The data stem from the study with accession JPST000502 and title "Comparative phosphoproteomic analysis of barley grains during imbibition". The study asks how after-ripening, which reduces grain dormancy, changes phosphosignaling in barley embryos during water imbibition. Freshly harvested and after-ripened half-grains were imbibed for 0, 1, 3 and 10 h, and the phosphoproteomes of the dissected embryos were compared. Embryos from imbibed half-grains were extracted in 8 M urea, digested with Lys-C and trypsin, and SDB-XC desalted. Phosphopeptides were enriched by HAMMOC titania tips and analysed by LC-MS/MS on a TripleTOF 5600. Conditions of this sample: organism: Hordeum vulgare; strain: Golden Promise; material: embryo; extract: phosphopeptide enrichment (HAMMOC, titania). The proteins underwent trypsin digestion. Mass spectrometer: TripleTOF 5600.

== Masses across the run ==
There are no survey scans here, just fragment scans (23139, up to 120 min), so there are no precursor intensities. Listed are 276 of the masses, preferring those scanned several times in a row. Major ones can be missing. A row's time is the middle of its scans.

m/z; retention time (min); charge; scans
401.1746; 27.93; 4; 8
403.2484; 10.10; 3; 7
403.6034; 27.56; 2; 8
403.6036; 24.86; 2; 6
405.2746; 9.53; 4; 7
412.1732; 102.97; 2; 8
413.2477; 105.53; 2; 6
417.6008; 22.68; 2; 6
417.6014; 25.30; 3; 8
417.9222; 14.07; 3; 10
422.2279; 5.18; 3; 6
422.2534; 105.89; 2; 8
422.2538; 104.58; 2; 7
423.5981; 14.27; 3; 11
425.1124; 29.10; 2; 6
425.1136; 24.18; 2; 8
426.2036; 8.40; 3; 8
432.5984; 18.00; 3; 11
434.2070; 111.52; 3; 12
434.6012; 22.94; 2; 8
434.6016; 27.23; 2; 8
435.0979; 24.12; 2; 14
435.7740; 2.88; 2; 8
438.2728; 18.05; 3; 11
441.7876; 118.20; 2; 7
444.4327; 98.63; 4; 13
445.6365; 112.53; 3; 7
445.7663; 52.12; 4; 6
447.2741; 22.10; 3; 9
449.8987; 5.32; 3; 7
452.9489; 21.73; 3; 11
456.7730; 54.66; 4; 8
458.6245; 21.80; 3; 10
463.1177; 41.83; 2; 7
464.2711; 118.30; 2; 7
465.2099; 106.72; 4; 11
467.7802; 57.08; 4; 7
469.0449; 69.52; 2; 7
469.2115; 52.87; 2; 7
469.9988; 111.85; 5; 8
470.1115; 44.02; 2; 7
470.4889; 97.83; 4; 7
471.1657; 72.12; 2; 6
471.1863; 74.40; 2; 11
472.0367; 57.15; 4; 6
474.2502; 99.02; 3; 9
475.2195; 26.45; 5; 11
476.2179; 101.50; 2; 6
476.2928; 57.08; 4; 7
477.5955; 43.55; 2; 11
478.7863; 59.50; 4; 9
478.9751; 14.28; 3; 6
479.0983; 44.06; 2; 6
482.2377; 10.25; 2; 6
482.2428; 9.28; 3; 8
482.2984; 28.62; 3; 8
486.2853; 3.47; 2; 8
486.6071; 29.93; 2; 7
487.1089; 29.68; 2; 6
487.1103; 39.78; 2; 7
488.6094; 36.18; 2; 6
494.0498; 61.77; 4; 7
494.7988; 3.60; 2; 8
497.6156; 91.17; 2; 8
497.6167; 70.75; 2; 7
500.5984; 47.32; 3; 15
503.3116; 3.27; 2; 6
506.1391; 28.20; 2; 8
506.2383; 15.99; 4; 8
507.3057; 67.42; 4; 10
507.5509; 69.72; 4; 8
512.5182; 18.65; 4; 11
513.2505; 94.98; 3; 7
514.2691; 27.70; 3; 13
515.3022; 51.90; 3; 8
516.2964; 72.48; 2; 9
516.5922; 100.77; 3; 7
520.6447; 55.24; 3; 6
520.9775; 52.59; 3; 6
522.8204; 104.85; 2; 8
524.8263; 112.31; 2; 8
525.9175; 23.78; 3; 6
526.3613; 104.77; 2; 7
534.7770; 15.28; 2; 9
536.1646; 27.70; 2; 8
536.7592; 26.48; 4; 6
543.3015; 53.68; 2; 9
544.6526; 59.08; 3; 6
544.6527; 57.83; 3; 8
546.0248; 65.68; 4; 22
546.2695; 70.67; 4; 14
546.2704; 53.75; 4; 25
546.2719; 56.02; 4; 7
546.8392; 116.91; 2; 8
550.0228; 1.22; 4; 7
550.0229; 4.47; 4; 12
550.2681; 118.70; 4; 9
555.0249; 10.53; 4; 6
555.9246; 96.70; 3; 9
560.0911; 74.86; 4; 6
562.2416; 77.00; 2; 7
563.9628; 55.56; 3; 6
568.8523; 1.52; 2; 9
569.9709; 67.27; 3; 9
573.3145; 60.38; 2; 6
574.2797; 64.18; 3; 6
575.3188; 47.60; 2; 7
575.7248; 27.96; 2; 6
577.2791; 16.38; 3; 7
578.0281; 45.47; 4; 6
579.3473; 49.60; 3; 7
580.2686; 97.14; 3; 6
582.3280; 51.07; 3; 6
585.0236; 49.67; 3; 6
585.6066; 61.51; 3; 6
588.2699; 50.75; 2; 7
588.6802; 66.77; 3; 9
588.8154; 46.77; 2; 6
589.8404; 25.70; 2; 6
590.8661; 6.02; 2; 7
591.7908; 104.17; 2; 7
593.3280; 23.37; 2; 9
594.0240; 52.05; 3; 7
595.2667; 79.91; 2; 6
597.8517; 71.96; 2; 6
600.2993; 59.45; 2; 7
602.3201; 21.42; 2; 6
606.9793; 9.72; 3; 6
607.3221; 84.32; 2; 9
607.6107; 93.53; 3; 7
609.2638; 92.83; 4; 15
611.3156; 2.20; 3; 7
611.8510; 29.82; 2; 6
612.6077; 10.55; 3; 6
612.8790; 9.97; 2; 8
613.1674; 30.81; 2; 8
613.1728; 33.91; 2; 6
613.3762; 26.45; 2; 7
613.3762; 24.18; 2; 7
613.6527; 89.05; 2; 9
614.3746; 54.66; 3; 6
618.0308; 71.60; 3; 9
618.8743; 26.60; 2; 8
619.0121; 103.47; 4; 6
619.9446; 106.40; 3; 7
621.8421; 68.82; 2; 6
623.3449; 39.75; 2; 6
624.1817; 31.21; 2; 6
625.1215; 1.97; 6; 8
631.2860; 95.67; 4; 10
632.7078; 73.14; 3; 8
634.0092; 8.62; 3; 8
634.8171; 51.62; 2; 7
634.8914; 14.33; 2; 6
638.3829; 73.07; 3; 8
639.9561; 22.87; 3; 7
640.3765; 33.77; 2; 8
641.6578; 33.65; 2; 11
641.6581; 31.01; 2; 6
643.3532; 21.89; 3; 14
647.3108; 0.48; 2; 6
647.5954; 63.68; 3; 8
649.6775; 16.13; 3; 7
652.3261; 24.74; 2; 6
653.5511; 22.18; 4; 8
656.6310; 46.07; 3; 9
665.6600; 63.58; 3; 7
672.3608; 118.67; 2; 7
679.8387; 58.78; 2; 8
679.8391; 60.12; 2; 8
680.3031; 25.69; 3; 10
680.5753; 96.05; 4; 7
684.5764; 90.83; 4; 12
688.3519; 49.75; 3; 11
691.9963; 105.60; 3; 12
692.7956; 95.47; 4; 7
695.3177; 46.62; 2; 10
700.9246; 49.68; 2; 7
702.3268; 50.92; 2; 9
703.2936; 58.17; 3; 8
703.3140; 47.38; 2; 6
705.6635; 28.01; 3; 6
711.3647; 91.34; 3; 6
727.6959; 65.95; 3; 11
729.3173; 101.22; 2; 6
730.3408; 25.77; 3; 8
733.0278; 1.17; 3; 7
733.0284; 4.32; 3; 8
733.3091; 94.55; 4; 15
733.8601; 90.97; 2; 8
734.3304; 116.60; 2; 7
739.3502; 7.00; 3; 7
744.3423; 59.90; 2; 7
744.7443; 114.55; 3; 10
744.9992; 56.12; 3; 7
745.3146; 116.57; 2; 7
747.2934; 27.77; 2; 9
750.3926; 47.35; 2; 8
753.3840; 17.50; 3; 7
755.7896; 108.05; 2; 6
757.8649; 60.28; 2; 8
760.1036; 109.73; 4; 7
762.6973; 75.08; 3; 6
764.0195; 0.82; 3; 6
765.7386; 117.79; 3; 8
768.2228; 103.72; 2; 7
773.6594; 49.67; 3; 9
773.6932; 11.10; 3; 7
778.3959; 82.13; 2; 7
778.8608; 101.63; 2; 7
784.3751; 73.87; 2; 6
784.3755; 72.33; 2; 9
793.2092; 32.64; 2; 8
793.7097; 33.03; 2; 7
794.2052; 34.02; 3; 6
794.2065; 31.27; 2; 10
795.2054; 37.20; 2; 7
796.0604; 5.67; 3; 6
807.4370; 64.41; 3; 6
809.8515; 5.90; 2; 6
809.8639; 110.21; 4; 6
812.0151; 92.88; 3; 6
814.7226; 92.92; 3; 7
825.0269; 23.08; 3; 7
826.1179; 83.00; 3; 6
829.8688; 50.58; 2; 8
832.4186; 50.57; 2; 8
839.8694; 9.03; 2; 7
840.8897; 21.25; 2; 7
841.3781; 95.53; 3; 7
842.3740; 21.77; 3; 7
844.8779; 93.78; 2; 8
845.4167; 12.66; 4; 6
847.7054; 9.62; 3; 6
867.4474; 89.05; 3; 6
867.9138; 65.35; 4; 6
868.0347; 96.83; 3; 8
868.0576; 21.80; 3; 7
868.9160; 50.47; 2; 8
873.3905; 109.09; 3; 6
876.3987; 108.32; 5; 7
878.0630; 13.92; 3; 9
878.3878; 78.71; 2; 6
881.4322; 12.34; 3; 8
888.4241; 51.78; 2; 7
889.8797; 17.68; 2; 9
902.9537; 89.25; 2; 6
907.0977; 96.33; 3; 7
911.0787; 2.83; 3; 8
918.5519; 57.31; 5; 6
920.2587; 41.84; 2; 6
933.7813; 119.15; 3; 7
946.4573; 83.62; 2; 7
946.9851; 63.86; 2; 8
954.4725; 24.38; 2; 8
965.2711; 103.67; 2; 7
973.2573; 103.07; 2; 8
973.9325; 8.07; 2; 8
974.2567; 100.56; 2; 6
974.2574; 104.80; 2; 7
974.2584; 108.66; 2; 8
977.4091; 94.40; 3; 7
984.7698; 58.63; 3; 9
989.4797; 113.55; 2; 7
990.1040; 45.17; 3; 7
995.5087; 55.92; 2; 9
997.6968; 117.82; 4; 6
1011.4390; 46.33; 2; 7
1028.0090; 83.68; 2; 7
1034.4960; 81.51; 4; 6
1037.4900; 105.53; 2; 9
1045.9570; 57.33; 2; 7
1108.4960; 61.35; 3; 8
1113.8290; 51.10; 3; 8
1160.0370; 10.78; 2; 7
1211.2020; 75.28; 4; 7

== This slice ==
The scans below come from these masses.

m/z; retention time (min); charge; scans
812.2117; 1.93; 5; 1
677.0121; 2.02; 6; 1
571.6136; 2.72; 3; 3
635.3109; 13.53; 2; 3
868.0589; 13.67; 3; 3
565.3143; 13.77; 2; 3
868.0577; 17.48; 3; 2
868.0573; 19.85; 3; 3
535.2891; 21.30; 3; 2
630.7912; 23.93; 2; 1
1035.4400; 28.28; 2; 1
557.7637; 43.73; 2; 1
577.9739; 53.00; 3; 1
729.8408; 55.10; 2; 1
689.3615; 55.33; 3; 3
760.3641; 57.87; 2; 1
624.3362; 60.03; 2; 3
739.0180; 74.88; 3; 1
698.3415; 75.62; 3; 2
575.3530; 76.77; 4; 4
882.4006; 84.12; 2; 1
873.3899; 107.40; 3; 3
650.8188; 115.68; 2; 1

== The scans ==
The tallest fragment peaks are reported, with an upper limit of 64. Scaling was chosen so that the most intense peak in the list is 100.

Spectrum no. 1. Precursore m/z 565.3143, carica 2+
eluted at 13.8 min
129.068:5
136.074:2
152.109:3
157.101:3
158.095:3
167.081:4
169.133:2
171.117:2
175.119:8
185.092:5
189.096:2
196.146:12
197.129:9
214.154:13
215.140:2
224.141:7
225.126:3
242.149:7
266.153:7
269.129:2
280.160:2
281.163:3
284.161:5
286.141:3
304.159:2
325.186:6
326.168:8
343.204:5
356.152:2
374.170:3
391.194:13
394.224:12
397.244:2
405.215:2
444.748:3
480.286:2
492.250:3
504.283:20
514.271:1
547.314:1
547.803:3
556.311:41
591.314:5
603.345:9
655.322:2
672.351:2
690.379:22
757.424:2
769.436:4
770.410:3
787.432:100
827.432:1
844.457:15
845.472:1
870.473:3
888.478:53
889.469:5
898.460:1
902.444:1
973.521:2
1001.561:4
Labelled peaks:
mz,ion
175.119,y1+
304.159,y2+
391.194,y3+
504.283,y4+
603.345,y5+
690.379,y6+
787.432,y7+
394.224,y7++
888.478,y8+
444.748,y8++
1001.561,y9+
242.149,b2+
343.204,b3+
158.095,y1-NH3+
374.170,y3-NH3+
770.410,y7-NH3+
870.473,y8-H2O+
224.141,b2-H2O+
225.126,b2-NH3+
325.186,b3-H2O+
326.168,b3-NH3+
214.154,a2+
556.311,parent-H2O++
167.081,PS-H2O internal
185.092,PS internal
197.129,IT-H2O internal
215.140,IT internal
284.161,PSV internal
286.141,TPS internal
397.244,PSVL internal
Ranked matches:
  QITPSVLSER (99%)

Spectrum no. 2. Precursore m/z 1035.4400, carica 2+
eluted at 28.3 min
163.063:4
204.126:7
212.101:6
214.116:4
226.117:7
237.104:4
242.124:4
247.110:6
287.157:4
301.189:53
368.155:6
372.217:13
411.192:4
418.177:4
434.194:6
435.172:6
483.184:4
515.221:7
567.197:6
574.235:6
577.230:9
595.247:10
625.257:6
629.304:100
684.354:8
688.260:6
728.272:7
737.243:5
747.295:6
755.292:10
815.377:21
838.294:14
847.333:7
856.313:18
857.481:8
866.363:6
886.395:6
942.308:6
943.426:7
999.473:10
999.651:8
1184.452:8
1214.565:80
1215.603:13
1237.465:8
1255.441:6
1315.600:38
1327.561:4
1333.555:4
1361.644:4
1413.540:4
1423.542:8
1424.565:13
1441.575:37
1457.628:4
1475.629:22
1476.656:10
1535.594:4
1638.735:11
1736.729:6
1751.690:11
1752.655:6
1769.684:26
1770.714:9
Labelled peaks:
mz,ion
301.189,y3+
372.217,y4+
629.304,y6+
815.377,y7+
1214.565,y11+
1315.600,y12+
1475.629,y13+
1638.735,y14+
595.247,b6+
856.313,b8+
1441.575,b13+
1769.684,b16+
515.221,y5-NH3+
1457.628,y13-H2O+
1736.729,y15-NH3+
212.101,b3-H2O+
577.230,b6-H2O+
737.243,b7-H2O+
838.294,b8-H2O+
1237.465,b12-H2O+
1423.542,b13-H2O+
1424.565,b13-NH3+
1751.690,b16-H2O+
1752.655,b16-NH3+
226.117,APG internal
Ranked matches:
  GATSDYC(cam)TPSSQWPC(cam)APGK (90%)

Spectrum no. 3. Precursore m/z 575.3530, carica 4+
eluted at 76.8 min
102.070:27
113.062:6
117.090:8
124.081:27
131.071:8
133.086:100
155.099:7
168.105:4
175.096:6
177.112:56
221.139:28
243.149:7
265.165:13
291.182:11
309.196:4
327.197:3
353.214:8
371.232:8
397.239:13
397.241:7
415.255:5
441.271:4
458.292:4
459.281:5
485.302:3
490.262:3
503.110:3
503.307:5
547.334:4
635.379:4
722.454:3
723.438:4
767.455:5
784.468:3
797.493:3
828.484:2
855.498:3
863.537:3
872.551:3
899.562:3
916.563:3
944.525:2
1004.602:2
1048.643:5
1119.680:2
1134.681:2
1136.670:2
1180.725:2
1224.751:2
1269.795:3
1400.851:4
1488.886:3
Labelled peaks: no ion series assigned
Ranked matches: not identified

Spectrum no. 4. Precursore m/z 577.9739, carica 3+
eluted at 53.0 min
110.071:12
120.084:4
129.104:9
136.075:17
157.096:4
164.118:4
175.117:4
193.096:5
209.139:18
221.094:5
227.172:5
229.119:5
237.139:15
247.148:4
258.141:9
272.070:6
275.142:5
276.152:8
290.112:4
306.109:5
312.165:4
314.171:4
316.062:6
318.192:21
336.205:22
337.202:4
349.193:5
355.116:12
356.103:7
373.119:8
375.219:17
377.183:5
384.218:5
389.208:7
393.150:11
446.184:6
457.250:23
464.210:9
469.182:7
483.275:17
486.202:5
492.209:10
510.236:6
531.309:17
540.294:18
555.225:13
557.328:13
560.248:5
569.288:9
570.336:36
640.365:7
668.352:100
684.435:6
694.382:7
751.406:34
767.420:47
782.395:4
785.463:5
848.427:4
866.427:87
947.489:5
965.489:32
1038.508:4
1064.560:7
Labelled peaks:
mz,ion
276.152,y2+
375.219,y3+
531.309,y5+
694.382,y6+
751.406,y7+
866.427,y8+
965.489,y9+
1064.560,y10+
237.139,b2+
336.205,b3+
483.275,b4+
540.294,b5+
668.352,b6+
767.420,b7+
384.218,b7++
129.104,y1-H2O+
258.141,y2-H2O+
848.427,y8-H2O+
947.489,y9-H2O+
318.192,b3-H2O+
209.139,a2+
157.096,GV internal
193.096,GY-CO internal
221.094,GY internal
229.119,VE internal
314.171,VVD internal
377.183,GYGV internal
110.071,imm. H
136.075,imm. Y
Ranked matches:
  HVVFGQVVDGYGVVEK (99%)

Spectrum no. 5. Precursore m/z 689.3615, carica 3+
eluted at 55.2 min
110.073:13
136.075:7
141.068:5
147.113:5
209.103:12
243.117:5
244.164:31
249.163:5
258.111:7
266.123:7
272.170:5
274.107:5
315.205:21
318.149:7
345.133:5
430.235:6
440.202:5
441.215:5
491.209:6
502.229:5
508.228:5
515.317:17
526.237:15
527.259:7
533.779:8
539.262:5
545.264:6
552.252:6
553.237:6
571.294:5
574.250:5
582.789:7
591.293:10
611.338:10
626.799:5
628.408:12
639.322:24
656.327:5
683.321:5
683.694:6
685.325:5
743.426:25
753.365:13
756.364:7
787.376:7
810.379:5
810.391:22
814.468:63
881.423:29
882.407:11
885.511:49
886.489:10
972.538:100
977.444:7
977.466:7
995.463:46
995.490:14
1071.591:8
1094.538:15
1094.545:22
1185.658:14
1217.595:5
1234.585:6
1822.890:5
Labelled peaks:
mz,ion
147.113,y1+
244.164,y2+
315.205,y3+
515.317,y5+
628.408,y6+
743.426,y7+
814.468,y8+
885.511,y9+
972.538,y10+
1071.591,y11+
1185.658,y12+
209.103,b2+
266.123,b3+
526.237,b5+
639.322,b6+
753.365,b7+
810.391,b8+
881.423,b9+
441.215,b9++
995.463,b10+
1094.538,b11+
591.293,b12++
626.799,b13++
1822.890,b19+
249.163,y5-H2O++
508.228,b5-H2O+
977.466,b10-H2O+
539.262,b11-NH3++
1234.585,b13-H2O+
683.694,parent-NH3+++
110.073,imm. H
136.075,imm. Y
Ranked matches:
  AHGPYINGANVSAADLSLAPK (99%)

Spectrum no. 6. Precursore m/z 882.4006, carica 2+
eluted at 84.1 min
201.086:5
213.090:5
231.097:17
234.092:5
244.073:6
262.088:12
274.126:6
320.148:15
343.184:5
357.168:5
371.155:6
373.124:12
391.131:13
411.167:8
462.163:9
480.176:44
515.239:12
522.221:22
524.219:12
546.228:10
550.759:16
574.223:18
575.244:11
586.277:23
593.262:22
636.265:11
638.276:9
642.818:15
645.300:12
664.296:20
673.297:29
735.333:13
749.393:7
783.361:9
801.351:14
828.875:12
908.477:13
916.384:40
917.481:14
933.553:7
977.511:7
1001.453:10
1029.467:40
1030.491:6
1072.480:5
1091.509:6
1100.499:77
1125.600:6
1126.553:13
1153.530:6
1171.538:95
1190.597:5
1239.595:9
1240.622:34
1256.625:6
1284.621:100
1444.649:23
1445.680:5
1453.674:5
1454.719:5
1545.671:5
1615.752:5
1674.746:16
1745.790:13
Labelled peaks:
mz,ion
320.148,y3+
480.176,y4+
593.262,y5+
664.296,y6+
735.333,y7+
1091.509,y11+
411.167,b4+
574.223,b5+
673.297,b6+
801.351,b8+
916.384,b9+
1029.467,b10+
515.239,b10++
1100.499,b11+
550.759,b11++
1171.538,b12+
586.277,b12++
1284.621,b13+
642.818,b13++
1444.649,b14+
1545.671,b15+
1674.746,b16+
201.086,y2-H2O+
462.163,y4-H2O+
575.244,y5-H2O+
1153.530,b12-H2O+
828.875,b16-H2O++
546.228,a5+
645.300,a6+
1256.625,a13+
231.097,TE internal
234.092,C(cam)T-CO internal
262.088,C(cam)T internal
391.131,C(cam)TE internal
Ranked matches:
  DTHGYVGADLAALC(cam)TEA (99%)

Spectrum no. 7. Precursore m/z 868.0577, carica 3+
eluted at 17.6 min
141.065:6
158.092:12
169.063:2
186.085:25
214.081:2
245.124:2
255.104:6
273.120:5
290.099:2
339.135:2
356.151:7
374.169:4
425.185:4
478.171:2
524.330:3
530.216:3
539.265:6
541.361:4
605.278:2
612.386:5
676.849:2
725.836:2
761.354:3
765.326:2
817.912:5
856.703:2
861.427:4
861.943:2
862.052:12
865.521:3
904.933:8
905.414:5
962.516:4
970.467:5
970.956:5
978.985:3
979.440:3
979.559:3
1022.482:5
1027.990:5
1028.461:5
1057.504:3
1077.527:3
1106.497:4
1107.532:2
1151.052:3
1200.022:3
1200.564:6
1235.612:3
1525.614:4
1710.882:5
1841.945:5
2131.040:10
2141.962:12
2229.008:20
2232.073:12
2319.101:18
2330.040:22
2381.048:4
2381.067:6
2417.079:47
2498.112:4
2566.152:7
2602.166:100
Labelled peaks:
mz,ion
541.361,y4+
612.386,y5+
1077.527,y9+
539.265,y9++
1235.612,y11+
725.836,y13++
761.354,y14++
817.912,y15++
861.427,y16++
904.933,y17++
970.467,y18++
1027.990,y19++
2141.962,y20+
2229.008,y21+
2330.040,y22+
2417.079,y23+
186.085,b2+
273.120,b3+
374.169,b4+
1525.614,b16+
524.330,y4-NH3+
979.559,y9-H3PO4+
676.849,y13-H3PO4++
1710.882,y17-H3PO4+
1841.945,y18-H3PO4+
978.985,y19-H3PO4++
1022.482,y20-H3PO4++
2131.040,y21-H3PO4+
1106.497,y21-NH3++
2232.073,y22-H3PO4+
2319.101,y23-H3PO4+
1200.022,y23-H2O++
169.063,b2-NH3+
356.151,b4-H2O+
530.216,b6-H2O+
158.092,a2+
245.124,a3+
862.052,parent-H2O+++
2602.166,parent+
290.099,SSD internal
Ranked matches:
  NASTSSDMSSLASQGTPSNS(ph)APLRR (50%)
  NASTSSDMSSLASQGTPS(ph)NSAPLRR (45%)

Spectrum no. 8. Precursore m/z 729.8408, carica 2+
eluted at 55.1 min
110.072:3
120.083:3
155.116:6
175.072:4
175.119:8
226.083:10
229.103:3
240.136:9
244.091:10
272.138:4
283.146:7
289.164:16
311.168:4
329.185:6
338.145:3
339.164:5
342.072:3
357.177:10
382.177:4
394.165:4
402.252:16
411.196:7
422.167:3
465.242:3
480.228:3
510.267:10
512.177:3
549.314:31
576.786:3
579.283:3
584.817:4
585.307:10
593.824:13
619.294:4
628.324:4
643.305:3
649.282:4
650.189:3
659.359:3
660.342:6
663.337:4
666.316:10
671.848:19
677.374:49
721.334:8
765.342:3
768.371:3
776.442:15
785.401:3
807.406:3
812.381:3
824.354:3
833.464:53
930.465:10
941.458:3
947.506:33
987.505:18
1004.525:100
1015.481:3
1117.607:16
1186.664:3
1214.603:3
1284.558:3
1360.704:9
Labelled peaks:
mz,ion
175.119,y1+
289.164,y2+
402.252,y3+
549.314,y4+
677.374,y5+
776.442,y6+
833.464,y7+
947.506,y8+
1004.525,y9+
1117.607,y10+
175.072,b2+
342.072,b3+
512.177,b5+
1284.558,b12+
272.138,y2-NH3+
660.342,y5-NH3+
987.505,y9-NH3+
593.824,y11-H3PO4++
244.091,b3-H3PO4+
357.177,b4-H3PO4+
812.381,b9-H3PO4+
721.334,parent-NH3++
120.083,imm. F
Ranked matches:
  SSS(ph)IGNGVQFLNR (98%)

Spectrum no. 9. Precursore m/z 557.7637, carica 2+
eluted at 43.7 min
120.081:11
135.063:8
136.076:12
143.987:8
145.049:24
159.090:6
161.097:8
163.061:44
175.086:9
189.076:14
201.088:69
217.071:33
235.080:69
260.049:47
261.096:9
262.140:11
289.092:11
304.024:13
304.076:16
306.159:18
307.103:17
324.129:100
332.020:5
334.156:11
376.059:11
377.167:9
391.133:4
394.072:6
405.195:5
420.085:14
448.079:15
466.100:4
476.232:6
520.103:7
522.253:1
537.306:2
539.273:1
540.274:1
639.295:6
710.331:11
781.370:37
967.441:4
Labelled peaks:
mz,ion
262.140,y2+
377.167,y3+
710.331,y6+
781.370,y7+
967.441,y8+
334.156,b2+
405.195,b3+
476.232,b4+
639.295,b5+
306.159,a2+
120.081,imm. F
136.076,imm. Y
159.090,imm. W
Ranked matches:
  FWAAYVDDK (99%)

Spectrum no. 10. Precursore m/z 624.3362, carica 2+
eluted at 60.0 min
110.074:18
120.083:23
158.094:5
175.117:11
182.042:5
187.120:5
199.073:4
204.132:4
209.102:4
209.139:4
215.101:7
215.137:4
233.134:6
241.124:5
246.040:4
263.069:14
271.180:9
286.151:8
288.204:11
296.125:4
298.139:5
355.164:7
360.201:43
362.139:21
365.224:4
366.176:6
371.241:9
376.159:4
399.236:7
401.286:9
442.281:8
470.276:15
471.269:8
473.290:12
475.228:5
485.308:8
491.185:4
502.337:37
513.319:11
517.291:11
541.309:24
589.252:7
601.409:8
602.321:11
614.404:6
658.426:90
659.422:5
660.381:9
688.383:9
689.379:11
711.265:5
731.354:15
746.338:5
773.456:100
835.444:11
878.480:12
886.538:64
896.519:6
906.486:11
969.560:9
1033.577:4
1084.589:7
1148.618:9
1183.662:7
Labelled peaks:
mz,ion
175.117,y1+
288.204,y2+
401.286,y3+
502.337,y4+
601.409,y5+
658.426,y6+
773.456,y7+
886.538,y8+
1033.577,y9+
517.291,y9++
1148.618,y10+
215.101,b2+
362.139,b3+
475.228,b4+
746.338,b7+
158.094,y1-NH3+
271.180,y2-NH3+
485.308,y4-NH3+
298.139,b3-CH4SO+
263.069,DM(ox) internal
491.185,DM(ox)LD internal
Ranked matches:
  VDM(ox)LDGVTILR (99%)

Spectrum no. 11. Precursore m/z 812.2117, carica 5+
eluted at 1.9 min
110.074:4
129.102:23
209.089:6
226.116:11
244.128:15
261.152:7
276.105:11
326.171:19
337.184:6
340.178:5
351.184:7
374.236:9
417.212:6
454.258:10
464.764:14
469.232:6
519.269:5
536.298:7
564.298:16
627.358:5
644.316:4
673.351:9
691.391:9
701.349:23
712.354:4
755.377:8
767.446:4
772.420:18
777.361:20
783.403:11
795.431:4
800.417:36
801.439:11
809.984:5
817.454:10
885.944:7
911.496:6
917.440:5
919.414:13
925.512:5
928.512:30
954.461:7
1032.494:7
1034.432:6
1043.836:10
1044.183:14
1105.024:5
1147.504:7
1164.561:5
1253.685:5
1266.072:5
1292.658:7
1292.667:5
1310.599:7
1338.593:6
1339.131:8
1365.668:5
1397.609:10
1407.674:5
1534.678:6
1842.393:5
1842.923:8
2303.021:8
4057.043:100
Labelled peaks:
mz,ion
261.152,y2+
374.236,y3+
1032.494,y8+
1292.658,y10+
1407.674,y11+
885.944,y14++
954.461,y15++
1043.836,y25+++
564.298,b4+
701.349,b5+
351.184,b5++
800.417,b6+
928.512,b7+
464.764,b7++
1253.685,b10+
691.391,b11++
925.512,b15++
1842.393,b29++
129.102,y1-H2O+
244.128,y2-NH3+
783.403,b6-NH3+
911.496,b7-NH3+
795.431,b13-H2O++
536.298,a4+
772.420,a6+
4057.043,parent+
326.171,PLD internal
469.232,PELE internal
644.316,PYFHV internal
Ranked matches:
  RPYFHVKPLDKPELENWHSYLDFIEREEDINK (90%)

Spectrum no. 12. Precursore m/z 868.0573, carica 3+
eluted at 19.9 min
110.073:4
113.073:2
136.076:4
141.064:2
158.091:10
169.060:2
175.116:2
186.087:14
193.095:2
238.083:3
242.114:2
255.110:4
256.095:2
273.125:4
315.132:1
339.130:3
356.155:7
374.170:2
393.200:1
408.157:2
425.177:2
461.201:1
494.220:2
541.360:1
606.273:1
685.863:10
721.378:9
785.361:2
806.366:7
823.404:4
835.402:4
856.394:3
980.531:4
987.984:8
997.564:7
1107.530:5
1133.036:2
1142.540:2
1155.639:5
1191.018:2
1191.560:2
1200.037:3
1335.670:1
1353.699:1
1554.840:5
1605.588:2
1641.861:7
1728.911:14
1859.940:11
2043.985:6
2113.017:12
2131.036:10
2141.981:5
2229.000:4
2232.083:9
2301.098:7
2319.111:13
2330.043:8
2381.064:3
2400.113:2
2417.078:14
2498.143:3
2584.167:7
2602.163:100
Labelled peaks:
mz,ion
175.116,y1+
541.360,y4+
997.564,y9+
1155.639,y11+
685.863,y13++
721.378,y14++
1554.840,y15+
1641.861,y16+
1728.911,y17+
1859.940,y18+
987.984,y19++
2141.981,y20+
2229.000,y21+
2330.043,y22+
2417.078,y23+
806.366,y23+++
186.087,b2+
374.170,b4+
461.201,b5+
1605.588,b16+
980.531,y9-NH3+
1353.699,y13-NH3+
2043.985,y20-H3PO4+
2131.036,y21-H3PO4+
2232.083,y22-H3PO4+
2319.111,y23-H3PO4+
1200.037,y23-H2O++
169.060,b2-NH3+
255.110,b3-H2O+
256.095,b3-NH3+
356.155,b4-H2O+
158.091,a2+
835.402,parent-H3PO4+++
2602.163,parent+
Ranked matches:
  NASTSS(ph)DMSSLASQGTPSNSAPLRR (90%)
  NASTS(ph)SDMSSLASQGTPSNSAPLRR (5%)

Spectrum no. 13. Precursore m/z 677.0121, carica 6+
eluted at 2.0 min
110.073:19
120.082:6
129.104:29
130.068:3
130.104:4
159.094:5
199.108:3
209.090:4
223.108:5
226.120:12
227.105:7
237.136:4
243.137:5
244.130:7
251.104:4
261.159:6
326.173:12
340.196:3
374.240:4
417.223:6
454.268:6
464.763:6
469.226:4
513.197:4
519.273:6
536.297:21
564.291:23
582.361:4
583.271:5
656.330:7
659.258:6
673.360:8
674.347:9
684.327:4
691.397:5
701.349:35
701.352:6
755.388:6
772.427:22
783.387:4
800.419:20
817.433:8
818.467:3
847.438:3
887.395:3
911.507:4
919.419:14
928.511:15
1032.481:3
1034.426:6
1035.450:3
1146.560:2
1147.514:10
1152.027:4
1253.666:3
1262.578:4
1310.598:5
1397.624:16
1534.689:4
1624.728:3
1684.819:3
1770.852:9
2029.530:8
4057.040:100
The same neutral mass as scan 11, in a different charge state and at about the same time. Shared peaks include that scan's b6+, b7+, b7++, b10+, b11++, y2+, y3+ and y8+.
Labelled peaks:
mz,ion
261.159,y2+
374.240,y3+
1032.481,y8+
1770.852,y14+
417.223,b3+
564.291,b4+
701.352,b5+
800.419,b6+
928.511,b7+
464.763,b7++
1253.666,b10+
691.397,b11++
244.130,y2-NH3+
237.136,b2-NH3+
684.327,b5-NH3+
783.387,b6-NH3+
536.297,a4+
673.360,a5+
772.427,a6+
4057.040,parent+
326.173,PLD internal
454.268,KPLD internal
469.226,PELE internal
583.271,PELEN internal
110.073,imm. H
120.082,imm. F
159.094,imm. W
Ranked matches:
  RPYFHVKPLDKPELENWHSYLDFIEREEDINK (90%)

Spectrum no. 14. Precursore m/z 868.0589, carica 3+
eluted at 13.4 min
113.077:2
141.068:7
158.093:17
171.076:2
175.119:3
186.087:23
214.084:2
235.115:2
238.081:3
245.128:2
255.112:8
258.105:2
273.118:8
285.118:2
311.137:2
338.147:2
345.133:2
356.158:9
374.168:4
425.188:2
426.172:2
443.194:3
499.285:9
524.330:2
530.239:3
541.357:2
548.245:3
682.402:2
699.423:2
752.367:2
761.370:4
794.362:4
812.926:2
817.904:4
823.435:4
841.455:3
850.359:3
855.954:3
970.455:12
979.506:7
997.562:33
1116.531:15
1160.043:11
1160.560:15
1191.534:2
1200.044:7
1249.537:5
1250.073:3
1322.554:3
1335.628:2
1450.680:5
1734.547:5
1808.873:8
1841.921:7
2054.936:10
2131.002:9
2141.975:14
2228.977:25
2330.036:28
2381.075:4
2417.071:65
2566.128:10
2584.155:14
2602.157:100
The same precursor as scan 12, but 6 min earlier. A modification may sit on another residue here, which would move the fragments between the two sites. Recurring here: that scan's b4+, y1+, y4+, y9+, y20+, y21+, y22+ and y23+.
Labelled peaks:
mz,ion
175.119,y1+
541.357,y4+
699.423,y6+
997.562,y9+
499.285,y9++
1450.680,y13+
761.370,y14++
817.904,y15++
1808.873,y17+
970.455,y18++
2054.936,y19+
2141.975,y20+
2228.977,y21+
2330.036,y22+
2417.071,y23+
186.087,b2+
273.118,b3+
374.168,b4+
524.330,y4-NH3+
682.402,y6-NH3+
1160.560,y10-H2O+
752.367,y14-H2O++
855.954,y17-H3PO4++
1841.921,y18-H3PO4+
2131.002,y21-H3PO4+
1116.531,y22-H3PO4++
1160.043,y23-H3PO4++
1200.044,y23-H2O++
255.112,b3-H2O+
356.158,b4-H2O+
443.194,b5-H2O+
158.093,a2+
245.128,a3+
2602.157,parent+
Ranked matches:
  NASTSSDMSSLASQGT(ph)PSNSAPLRR (80%)
  NASTSSDMSSLAS(ph)QGTPSNSAPLRR (15%)

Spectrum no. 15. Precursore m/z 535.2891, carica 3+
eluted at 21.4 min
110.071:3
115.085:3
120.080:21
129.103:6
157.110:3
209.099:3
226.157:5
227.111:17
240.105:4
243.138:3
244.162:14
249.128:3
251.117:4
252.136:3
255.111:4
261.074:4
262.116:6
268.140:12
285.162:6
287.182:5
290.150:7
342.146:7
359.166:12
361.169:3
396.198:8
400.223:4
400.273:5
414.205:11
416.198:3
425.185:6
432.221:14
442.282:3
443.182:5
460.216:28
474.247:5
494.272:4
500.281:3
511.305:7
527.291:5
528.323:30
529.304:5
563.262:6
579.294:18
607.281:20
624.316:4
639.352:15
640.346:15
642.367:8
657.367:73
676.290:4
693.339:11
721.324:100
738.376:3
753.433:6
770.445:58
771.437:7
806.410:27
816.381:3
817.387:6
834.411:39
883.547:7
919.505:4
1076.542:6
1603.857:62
Labelled peaks:
mz,ion
244.162,y2+
400.273,y3+
528.323,y4+
657.367,y5+
770.445,y6+
883.547,y7+
359.166,b3+
460.216,b4+
607.281,b5+
721.324,b6+
361.169,b6++
834.411,b7+
474.247,b8++
1076.542,b9+
129.103,y1-H2O+
511.305,y4-NH3+
639.352,y5-H2O+
640.346,y5-NH3+
753.433,y6-NH3+
227.111,b2-NH3+
342.146,b3-NH3+
443.182,b4-NH3+
817.387,b7-NH3+
432.221,a4+
806.410,a7+
1603.857,parent+
262.116,FN internal
527.291,LEQR internal
120.080,imm. F
Ranked matches:
  SRDTFNLLEQRPK (99%)

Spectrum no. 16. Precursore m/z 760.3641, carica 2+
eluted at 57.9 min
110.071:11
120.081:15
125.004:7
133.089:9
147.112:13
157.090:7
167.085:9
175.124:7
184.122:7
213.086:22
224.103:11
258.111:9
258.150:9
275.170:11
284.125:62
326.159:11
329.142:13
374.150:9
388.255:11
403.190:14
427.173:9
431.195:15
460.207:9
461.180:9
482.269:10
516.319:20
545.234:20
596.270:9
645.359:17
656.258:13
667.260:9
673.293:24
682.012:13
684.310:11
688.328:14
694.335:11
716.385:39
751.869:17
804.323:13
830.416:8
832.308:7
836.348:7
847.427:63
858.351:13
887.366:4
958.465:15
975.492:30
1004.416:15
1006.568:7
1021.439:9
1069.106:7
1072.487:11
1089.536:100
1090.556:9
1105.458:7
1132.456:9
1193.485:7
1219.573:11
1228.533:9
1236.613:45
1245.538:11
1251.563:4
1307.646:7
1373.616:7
Labelled peaks:
mz,ion
147.112,y1+
275.170,y2+
388.255,y3+
516.319,y4+
645.359,y5+
716.385,y6+
847.427,y7+
975.492,y8+
1089.536,y9+
1236.613,y10+
1307.646,y11+
213.086,b2+
284.125,b3+
431.195,b4+
545.234,b5+
673.293,b6+
804.323,b7+
1004.416,b9+
1132.456,b10+
1245.538,b11+
1373.616,b12+
830.416,y7-NH3+
958.465,y8-NH3+
1219.573,y10-NH3+
694.335,y12-NH3++
656.258,b6-NH3+
858.351,b8-NH3+
1228.533,b11-NH3+
374.150,NQM internal
120.081,imm. F
Ranked matches:
  DPAFNQMAEQLQK (98%)

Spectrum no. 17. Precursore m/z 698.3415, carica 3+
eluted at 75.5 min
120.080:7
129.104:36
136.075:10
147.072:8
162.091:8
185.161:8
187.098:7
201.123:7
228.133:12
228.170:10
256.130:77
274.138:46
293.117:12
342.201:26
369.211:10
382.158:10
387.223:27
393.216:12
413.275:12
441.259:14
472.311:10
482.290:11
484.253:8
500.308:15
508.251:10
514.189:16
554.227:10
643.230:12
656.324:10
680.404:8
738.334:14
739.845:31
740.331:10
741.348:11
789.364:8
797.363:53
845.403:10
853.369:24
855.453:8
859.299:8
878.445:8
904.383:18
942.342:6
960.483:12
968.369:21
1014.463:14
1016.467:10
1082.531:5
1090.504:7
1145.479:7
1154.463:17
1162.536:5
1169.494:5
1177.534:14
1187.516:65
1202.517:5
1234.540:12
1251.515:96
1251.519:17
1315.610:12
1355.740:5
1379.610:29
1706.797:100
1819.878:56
Labelled peaks:
mz,ion
393.216,y3+
738.334,y6+
853.369,y7+
1154.463,y9+
1251.519,y10+
1379.610,y11+
739.845,y12++
797.363,y13++
1706.797,y14+
1819.878,y15+
274.138,b3+
387.223,b4+
500.308,b5+
129.104,y1-H2O+
228.170,y2-H2O+
789.364,y7-CH4SO+
904.383,y8-CH4SO+
1187.516,y10-CH4SO+
1315.610,y11-CH4SO+
256.130,b3-H2O+
369.211,b4-H2O+
482.290,b5-H2O+
472.311,a5+
342.201,LLD internal
413.275,SVLL internal
514.189,PWDD internal
Ranked matches:
  SSVLLDVKPWDDETDM(ox)VK (99%)

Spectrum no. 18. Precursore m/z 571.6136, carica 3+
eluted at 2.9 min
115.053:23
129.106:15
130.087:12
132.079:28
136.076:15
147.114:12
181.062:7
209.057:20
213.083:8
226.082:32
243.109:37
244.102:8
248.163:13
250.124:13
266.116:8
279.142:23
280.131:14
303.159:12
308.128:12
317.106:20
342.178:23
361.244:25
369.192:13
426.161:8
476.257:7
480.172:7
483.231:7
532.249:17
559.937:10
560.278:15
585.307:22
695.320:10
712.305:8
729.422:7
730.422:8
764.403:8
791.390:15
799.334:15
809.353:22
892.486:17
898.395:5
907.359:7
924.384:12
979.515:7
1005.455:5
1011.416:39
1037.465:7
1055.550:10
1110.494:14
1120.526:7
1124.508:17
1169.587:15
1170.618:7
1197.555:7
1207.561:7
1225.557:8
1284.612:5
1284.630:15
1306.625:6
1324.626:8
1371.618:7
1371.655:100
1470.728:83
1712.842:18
Labelled peaks:
mz,ion
147.114,y1+
248.163,y2+
361.244,y3+
729.422,y6+
892.486,y7+
1055.550,y8+
1169.587,y9+
585.307,y9++
1284.630,y10+
1371.655,y11+
1470.728,y12+
243.109,b2+
342.178,b3+
130.087,y1-NH3+
791.390,y13-NH3++
226.082,b2-NH3+
369.192,RPD internal
480.172,SDNY internal
532.249,YRPD internal
136.076,imm. Y
Ranked matches:
  NQVSDNYYRPDLTK (99%)

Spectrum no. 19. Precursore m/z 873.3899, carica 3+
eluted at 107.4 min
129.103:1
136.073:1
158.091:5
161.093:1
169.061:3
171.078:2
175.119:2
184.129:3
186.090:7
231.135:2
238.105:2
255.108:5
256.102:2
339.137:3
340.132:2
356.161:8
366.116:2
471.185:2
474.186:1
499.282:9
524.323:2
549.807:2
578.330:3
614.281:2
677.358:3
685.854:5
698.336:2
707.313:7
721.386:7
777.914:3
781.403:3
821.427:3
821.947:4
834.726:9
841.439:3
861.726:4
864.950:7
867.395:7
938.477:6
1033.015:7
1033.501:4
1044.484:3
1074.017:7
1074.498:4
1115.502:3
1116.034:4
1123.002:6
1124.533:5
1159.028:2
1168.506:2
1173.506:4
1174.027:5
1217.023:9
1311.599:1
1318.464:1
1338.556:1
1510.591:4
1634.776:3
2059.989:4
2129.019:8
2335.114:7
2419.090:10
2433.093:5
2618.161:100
Compared with scan 12, the neutral mass is about 16.00 Da heavier. Recurring here: scan 12's b2+, y1+, y13++ and y14++. Moved by the same mass: that scan's y23+ to 2433.093.
Labelled peaks:
mz,ion
175.119,y1+
499.282,y9++
549.807,y10++
685.854,y13++
721.386,y14++
777.914,y15++
821.427,y16++
864.950,y17++
938.477,y18++
1123.002,y21++
1173.506,y22++
2433.093,y23+
1217.023,y23++
186.090,b2+
524.323,y4-NH3+
677.358,y13-NH3++
2059.989,y20-H3PO4+
1074.017,y21-H3PO4++
1124.533,y22-H3PO4++
2335.114,y23-H3PO4+
169.061,b2-NH3+
255.108,b3-H2O+
356.161,b4-H2O+
1318.464,b13-NH3+
158.091,a2+
867.395,parent-H2O+++
2618.161,parent+
Ranked matches:
  NASTSS(ph)DM(ox)SSLASQGTPSNSAPLRR (65%)
  NASTS(ph)SDM(ox)SSLASQGTPSNSAPLRR (30%)

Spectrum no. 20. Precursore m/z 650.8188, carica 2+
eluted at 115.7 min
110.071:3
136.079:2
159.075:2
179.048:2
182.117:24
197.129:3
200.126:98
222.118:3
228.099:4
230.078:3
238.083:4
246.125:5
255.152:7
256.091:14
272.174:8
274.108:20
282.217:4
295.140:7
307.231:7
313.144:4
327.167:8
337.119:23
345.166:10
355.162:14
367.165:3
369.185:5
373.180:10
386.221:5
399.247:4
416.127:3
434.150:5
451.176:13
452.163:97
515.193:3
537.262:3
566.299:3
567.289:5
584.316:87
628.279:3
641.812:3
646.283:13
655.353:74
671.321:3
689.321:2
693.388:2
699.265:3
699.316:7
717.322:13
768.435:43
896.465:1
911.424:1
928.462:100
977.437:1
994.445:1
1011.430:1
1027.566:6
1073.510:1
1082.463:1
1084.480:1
Labelled peaks:
mz,ion
272.174,y2+
386.221,y3+
584.316,y5+
655.353,y6+
768.435,y7+
928.462,y8+
274.108,b3+
646.283,b6+
717.322,b7+
369.185,y3-NH3+
566.299,y5-H2O+
567.289,y5-NH3+
911.424,y8-NH3+
256.091,b3-H2O+
355.162,b4-H2O+
515.193,b5-H2O+
628.279,b6-H2O+
699.316,b7-H2O+
641.812,parent-H2O++
159.075,GT internal
Ranked matches:
  N(deam)GTVC(cam)LAPTNPR (99%)

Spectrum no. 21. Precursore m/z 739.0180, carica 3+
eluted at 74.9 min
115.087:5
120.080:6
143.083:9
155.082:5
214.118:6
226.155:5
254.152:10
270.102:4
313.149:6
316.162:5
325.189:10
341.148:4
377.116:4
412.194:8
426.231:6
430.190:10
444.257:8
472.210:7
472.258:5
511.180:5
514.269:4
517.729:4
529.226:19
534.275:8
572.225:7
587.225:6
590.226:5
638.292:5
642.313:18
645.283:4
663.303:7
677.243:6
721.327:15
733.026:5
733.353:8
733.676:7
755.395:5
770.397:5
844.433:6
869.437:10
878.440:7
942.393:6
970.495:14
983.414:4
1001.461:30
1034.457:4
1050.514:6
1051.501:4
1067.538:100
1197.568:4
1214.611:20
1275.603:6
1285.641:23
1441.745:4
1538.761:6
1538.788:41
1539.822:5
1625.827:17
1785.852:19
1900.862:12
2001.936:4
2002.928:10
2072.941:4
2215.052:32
Labelled peaks:
mz,ion
472.210,y3+
529.226,y4+
642.313,y5+
755.395,y6+
869.437,y7+
970.495,y8+
1067.538,y9+
534.275,y9++
1214.611,y10+
1285.641,y11+
1441.745,y13+
1538.788,y14+
1625.827,y15+
1785.852,y16+
1900.862,y17+
2001.936,y18+
1001.461,y18++
2072.941,y19+
143.083,b2+
214.118,b3+
430.190,b5+
590.226,b6+
677.243,b7+
313.149,y5-NH3++
1050.514,y9-NH3+
1197.568,y10-NH3+
983.414,b11-H2O+
115.087,a2+
733.026,parent-H2O+++
733.353,parent-NH3+++
155.082,PG internal
254.152,PGV internal
325.189,PGVA internal
426.231,PTNL internal
472.258,PGVAF internal
120.080,imm. F
2002.928,y18+ 13C
Ranked matches:
  AAATDC(cam)SPGVAFPTNLLGHC(cam)R (99%)

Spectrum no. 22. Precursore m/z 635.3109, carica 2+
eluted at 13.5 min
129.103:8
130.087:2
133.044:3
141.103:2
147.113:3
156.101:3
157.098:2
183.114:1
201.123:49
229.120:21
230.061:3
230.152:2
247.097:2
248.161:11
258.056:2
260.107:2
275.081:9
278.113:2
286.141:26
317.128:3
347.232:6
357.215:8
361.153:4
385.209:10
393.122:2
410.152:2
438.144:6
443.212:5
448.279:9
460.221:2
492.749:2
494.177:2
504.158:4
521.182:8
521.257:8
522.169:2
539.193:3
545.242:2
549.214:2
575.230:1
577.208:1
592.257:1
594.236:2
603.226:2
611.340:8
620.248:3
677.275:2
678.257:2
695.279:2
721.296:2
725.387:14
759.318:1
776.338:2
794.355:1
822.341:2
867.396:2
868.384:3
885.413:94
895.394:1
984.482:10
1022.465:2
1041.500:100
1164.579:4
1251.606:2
Labelled peaks:
mz,ion
147.113,y1+
248.161,y2+
347.232,y3+
448.279,y4+
611.340,y5+
725.387,y6+
885.413,y7+
443.212,y7++
984.482,y8+
492.749,y8++
1041.500,y9+
521.257,y9++
229.120,b2+
286.141,b3+
385.209,b4+
545.242,b5+
822.341,b7+
1022.465,b9+
129.103,y1-H2O+
130.087,y1-NH3+
230.152,y2-H2O+
867.396,y7-H2O+
868.384,y7-NH3+
201.123,a2+
357.215,a4+
794.355,a7+
157.098,GV internal
260.107,VC(cam) internal
275.081,C(cam)N internal
278.113,NY internal
317.128,GVC(cam) internal
438.144,C(cam)NY internal
539.193,C(cam)NYT internal
133.044,imm. C(cam)
Ranked matches:
  DIGVC(cam)NYTVTK (99%)

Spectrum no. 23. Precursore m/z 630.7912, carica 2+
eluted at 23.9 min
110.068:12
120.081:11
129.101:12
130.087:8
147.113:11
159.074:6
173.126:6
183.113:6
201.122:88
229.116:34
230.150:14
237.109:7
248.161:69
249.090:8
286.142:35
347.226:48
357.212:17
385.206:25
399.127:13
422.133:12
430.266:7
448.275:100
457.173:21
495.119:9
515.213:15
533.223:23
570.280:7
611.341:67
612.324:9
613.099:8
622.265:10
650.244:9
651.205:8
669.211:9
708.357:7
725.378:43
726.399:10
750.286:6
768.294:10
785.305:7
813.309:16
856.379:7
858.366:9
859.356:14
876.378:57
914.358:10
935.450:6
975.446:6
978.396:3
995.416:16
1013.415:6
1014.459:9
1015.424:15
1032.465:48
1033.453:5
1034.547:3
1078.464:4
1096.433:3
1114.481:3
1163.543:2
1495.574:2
Compared with scan 22, this peptide measures about 9.04 Da lighter. The peaks in common include that scan's b3+, b4+, y1+, y2+, y3+, y4+, y5+ and y6+. Shifted by that mass: scan 22's b7+ to 813.309, b9+ to 1013.415, y7+ to 876.378, y8+ to 975.446, y9+ to 1032.465.
Labelled peaks:
mz,ion
147.113,y1+
248.161,y2+
347.226,y3+
448.275,y4+
611.341,y5+
725.378,y6+
876.378,y7+
975.446,y8+
1032.465,y9+
229.116,b2+
286.142,b3+
385.206,b4+
650.244,b6+
813.309,b7+
914.358,b8+
1013.415,b9+
1114.481,b10+
129.101,y1-H2O+
130.087,y1-NH3+
230.150,y2-H2O+
430.266,y4-H2O+
708.357,y6-NH3+
858.366,y7-H2O+
859.356,y7-NH3+
1014.459,y9-H2O+
1015.424,y9-NH3+
995.416,b9-H2O+
201.122,a2+
357.212,a4+
422.133,GVC(triox)N internal
Ranked matches:
  DIGVC(triox)NYTVTK (90%)

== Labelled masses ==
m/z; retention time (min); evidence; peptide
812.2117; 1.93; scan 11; RPYFHVKPLDKPELENWHSYLDFIEREEDINK
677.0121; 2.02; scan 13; RPYFHVKPLDKPELENWHSYLDFIEREEDINK
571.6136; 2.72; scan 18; NQVSDNYYRPDLTK
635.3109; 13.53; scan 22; DIGVC(cam)NYTVTK
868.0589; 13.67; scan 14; NASTSSDMSSLASQGT(ph)PSNSAPLRR (site uncertain)
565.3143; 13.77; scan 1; QITPSVLSER
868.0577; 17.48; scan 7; NASTSSDMSSLASQGTPSNS(ph)APLRR (site uncertain)
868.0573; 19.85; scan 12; NASTSS(ph)DMSSLASQGTPSNSAPLRR (site uncertain)
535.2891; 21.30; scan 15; SRDTFNLLEQRPK
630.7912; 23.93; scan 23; DIGVC(triox)NYTVTK
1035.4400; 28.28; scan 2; GATSDYC(cam)TPSSQWPC(cam)APGK
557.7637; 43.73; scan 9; FWAAYVDDK
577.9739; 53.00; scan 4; HVVFGQVVDGYGVVEK
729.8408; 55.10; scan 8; SSS(ph)IGNGVQFLNR
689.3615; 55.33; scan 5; AHGPYINGANVSAADLSLAPK
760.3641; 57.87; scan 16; DPAFNQMAEQLQK
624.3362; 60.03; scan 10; VDM(ox)LDGVTILR
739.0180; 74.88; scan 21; AAATDC(cam)SPGVAFPTNLLGHC(cam)R
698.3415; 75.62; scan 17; SSVLLDVKPWDDETDM(ox)VK
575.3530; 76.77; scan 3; unlabelled
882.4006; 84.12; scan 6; DTHGYVGADLAALC(cam)TEA
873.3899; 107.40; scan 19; NASTSS(ph)DM(ox)SSLASQGTPSNSAPLRR (site uncertain)
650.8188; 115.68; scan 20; N(deam)GTVC(cam)LAPTNPR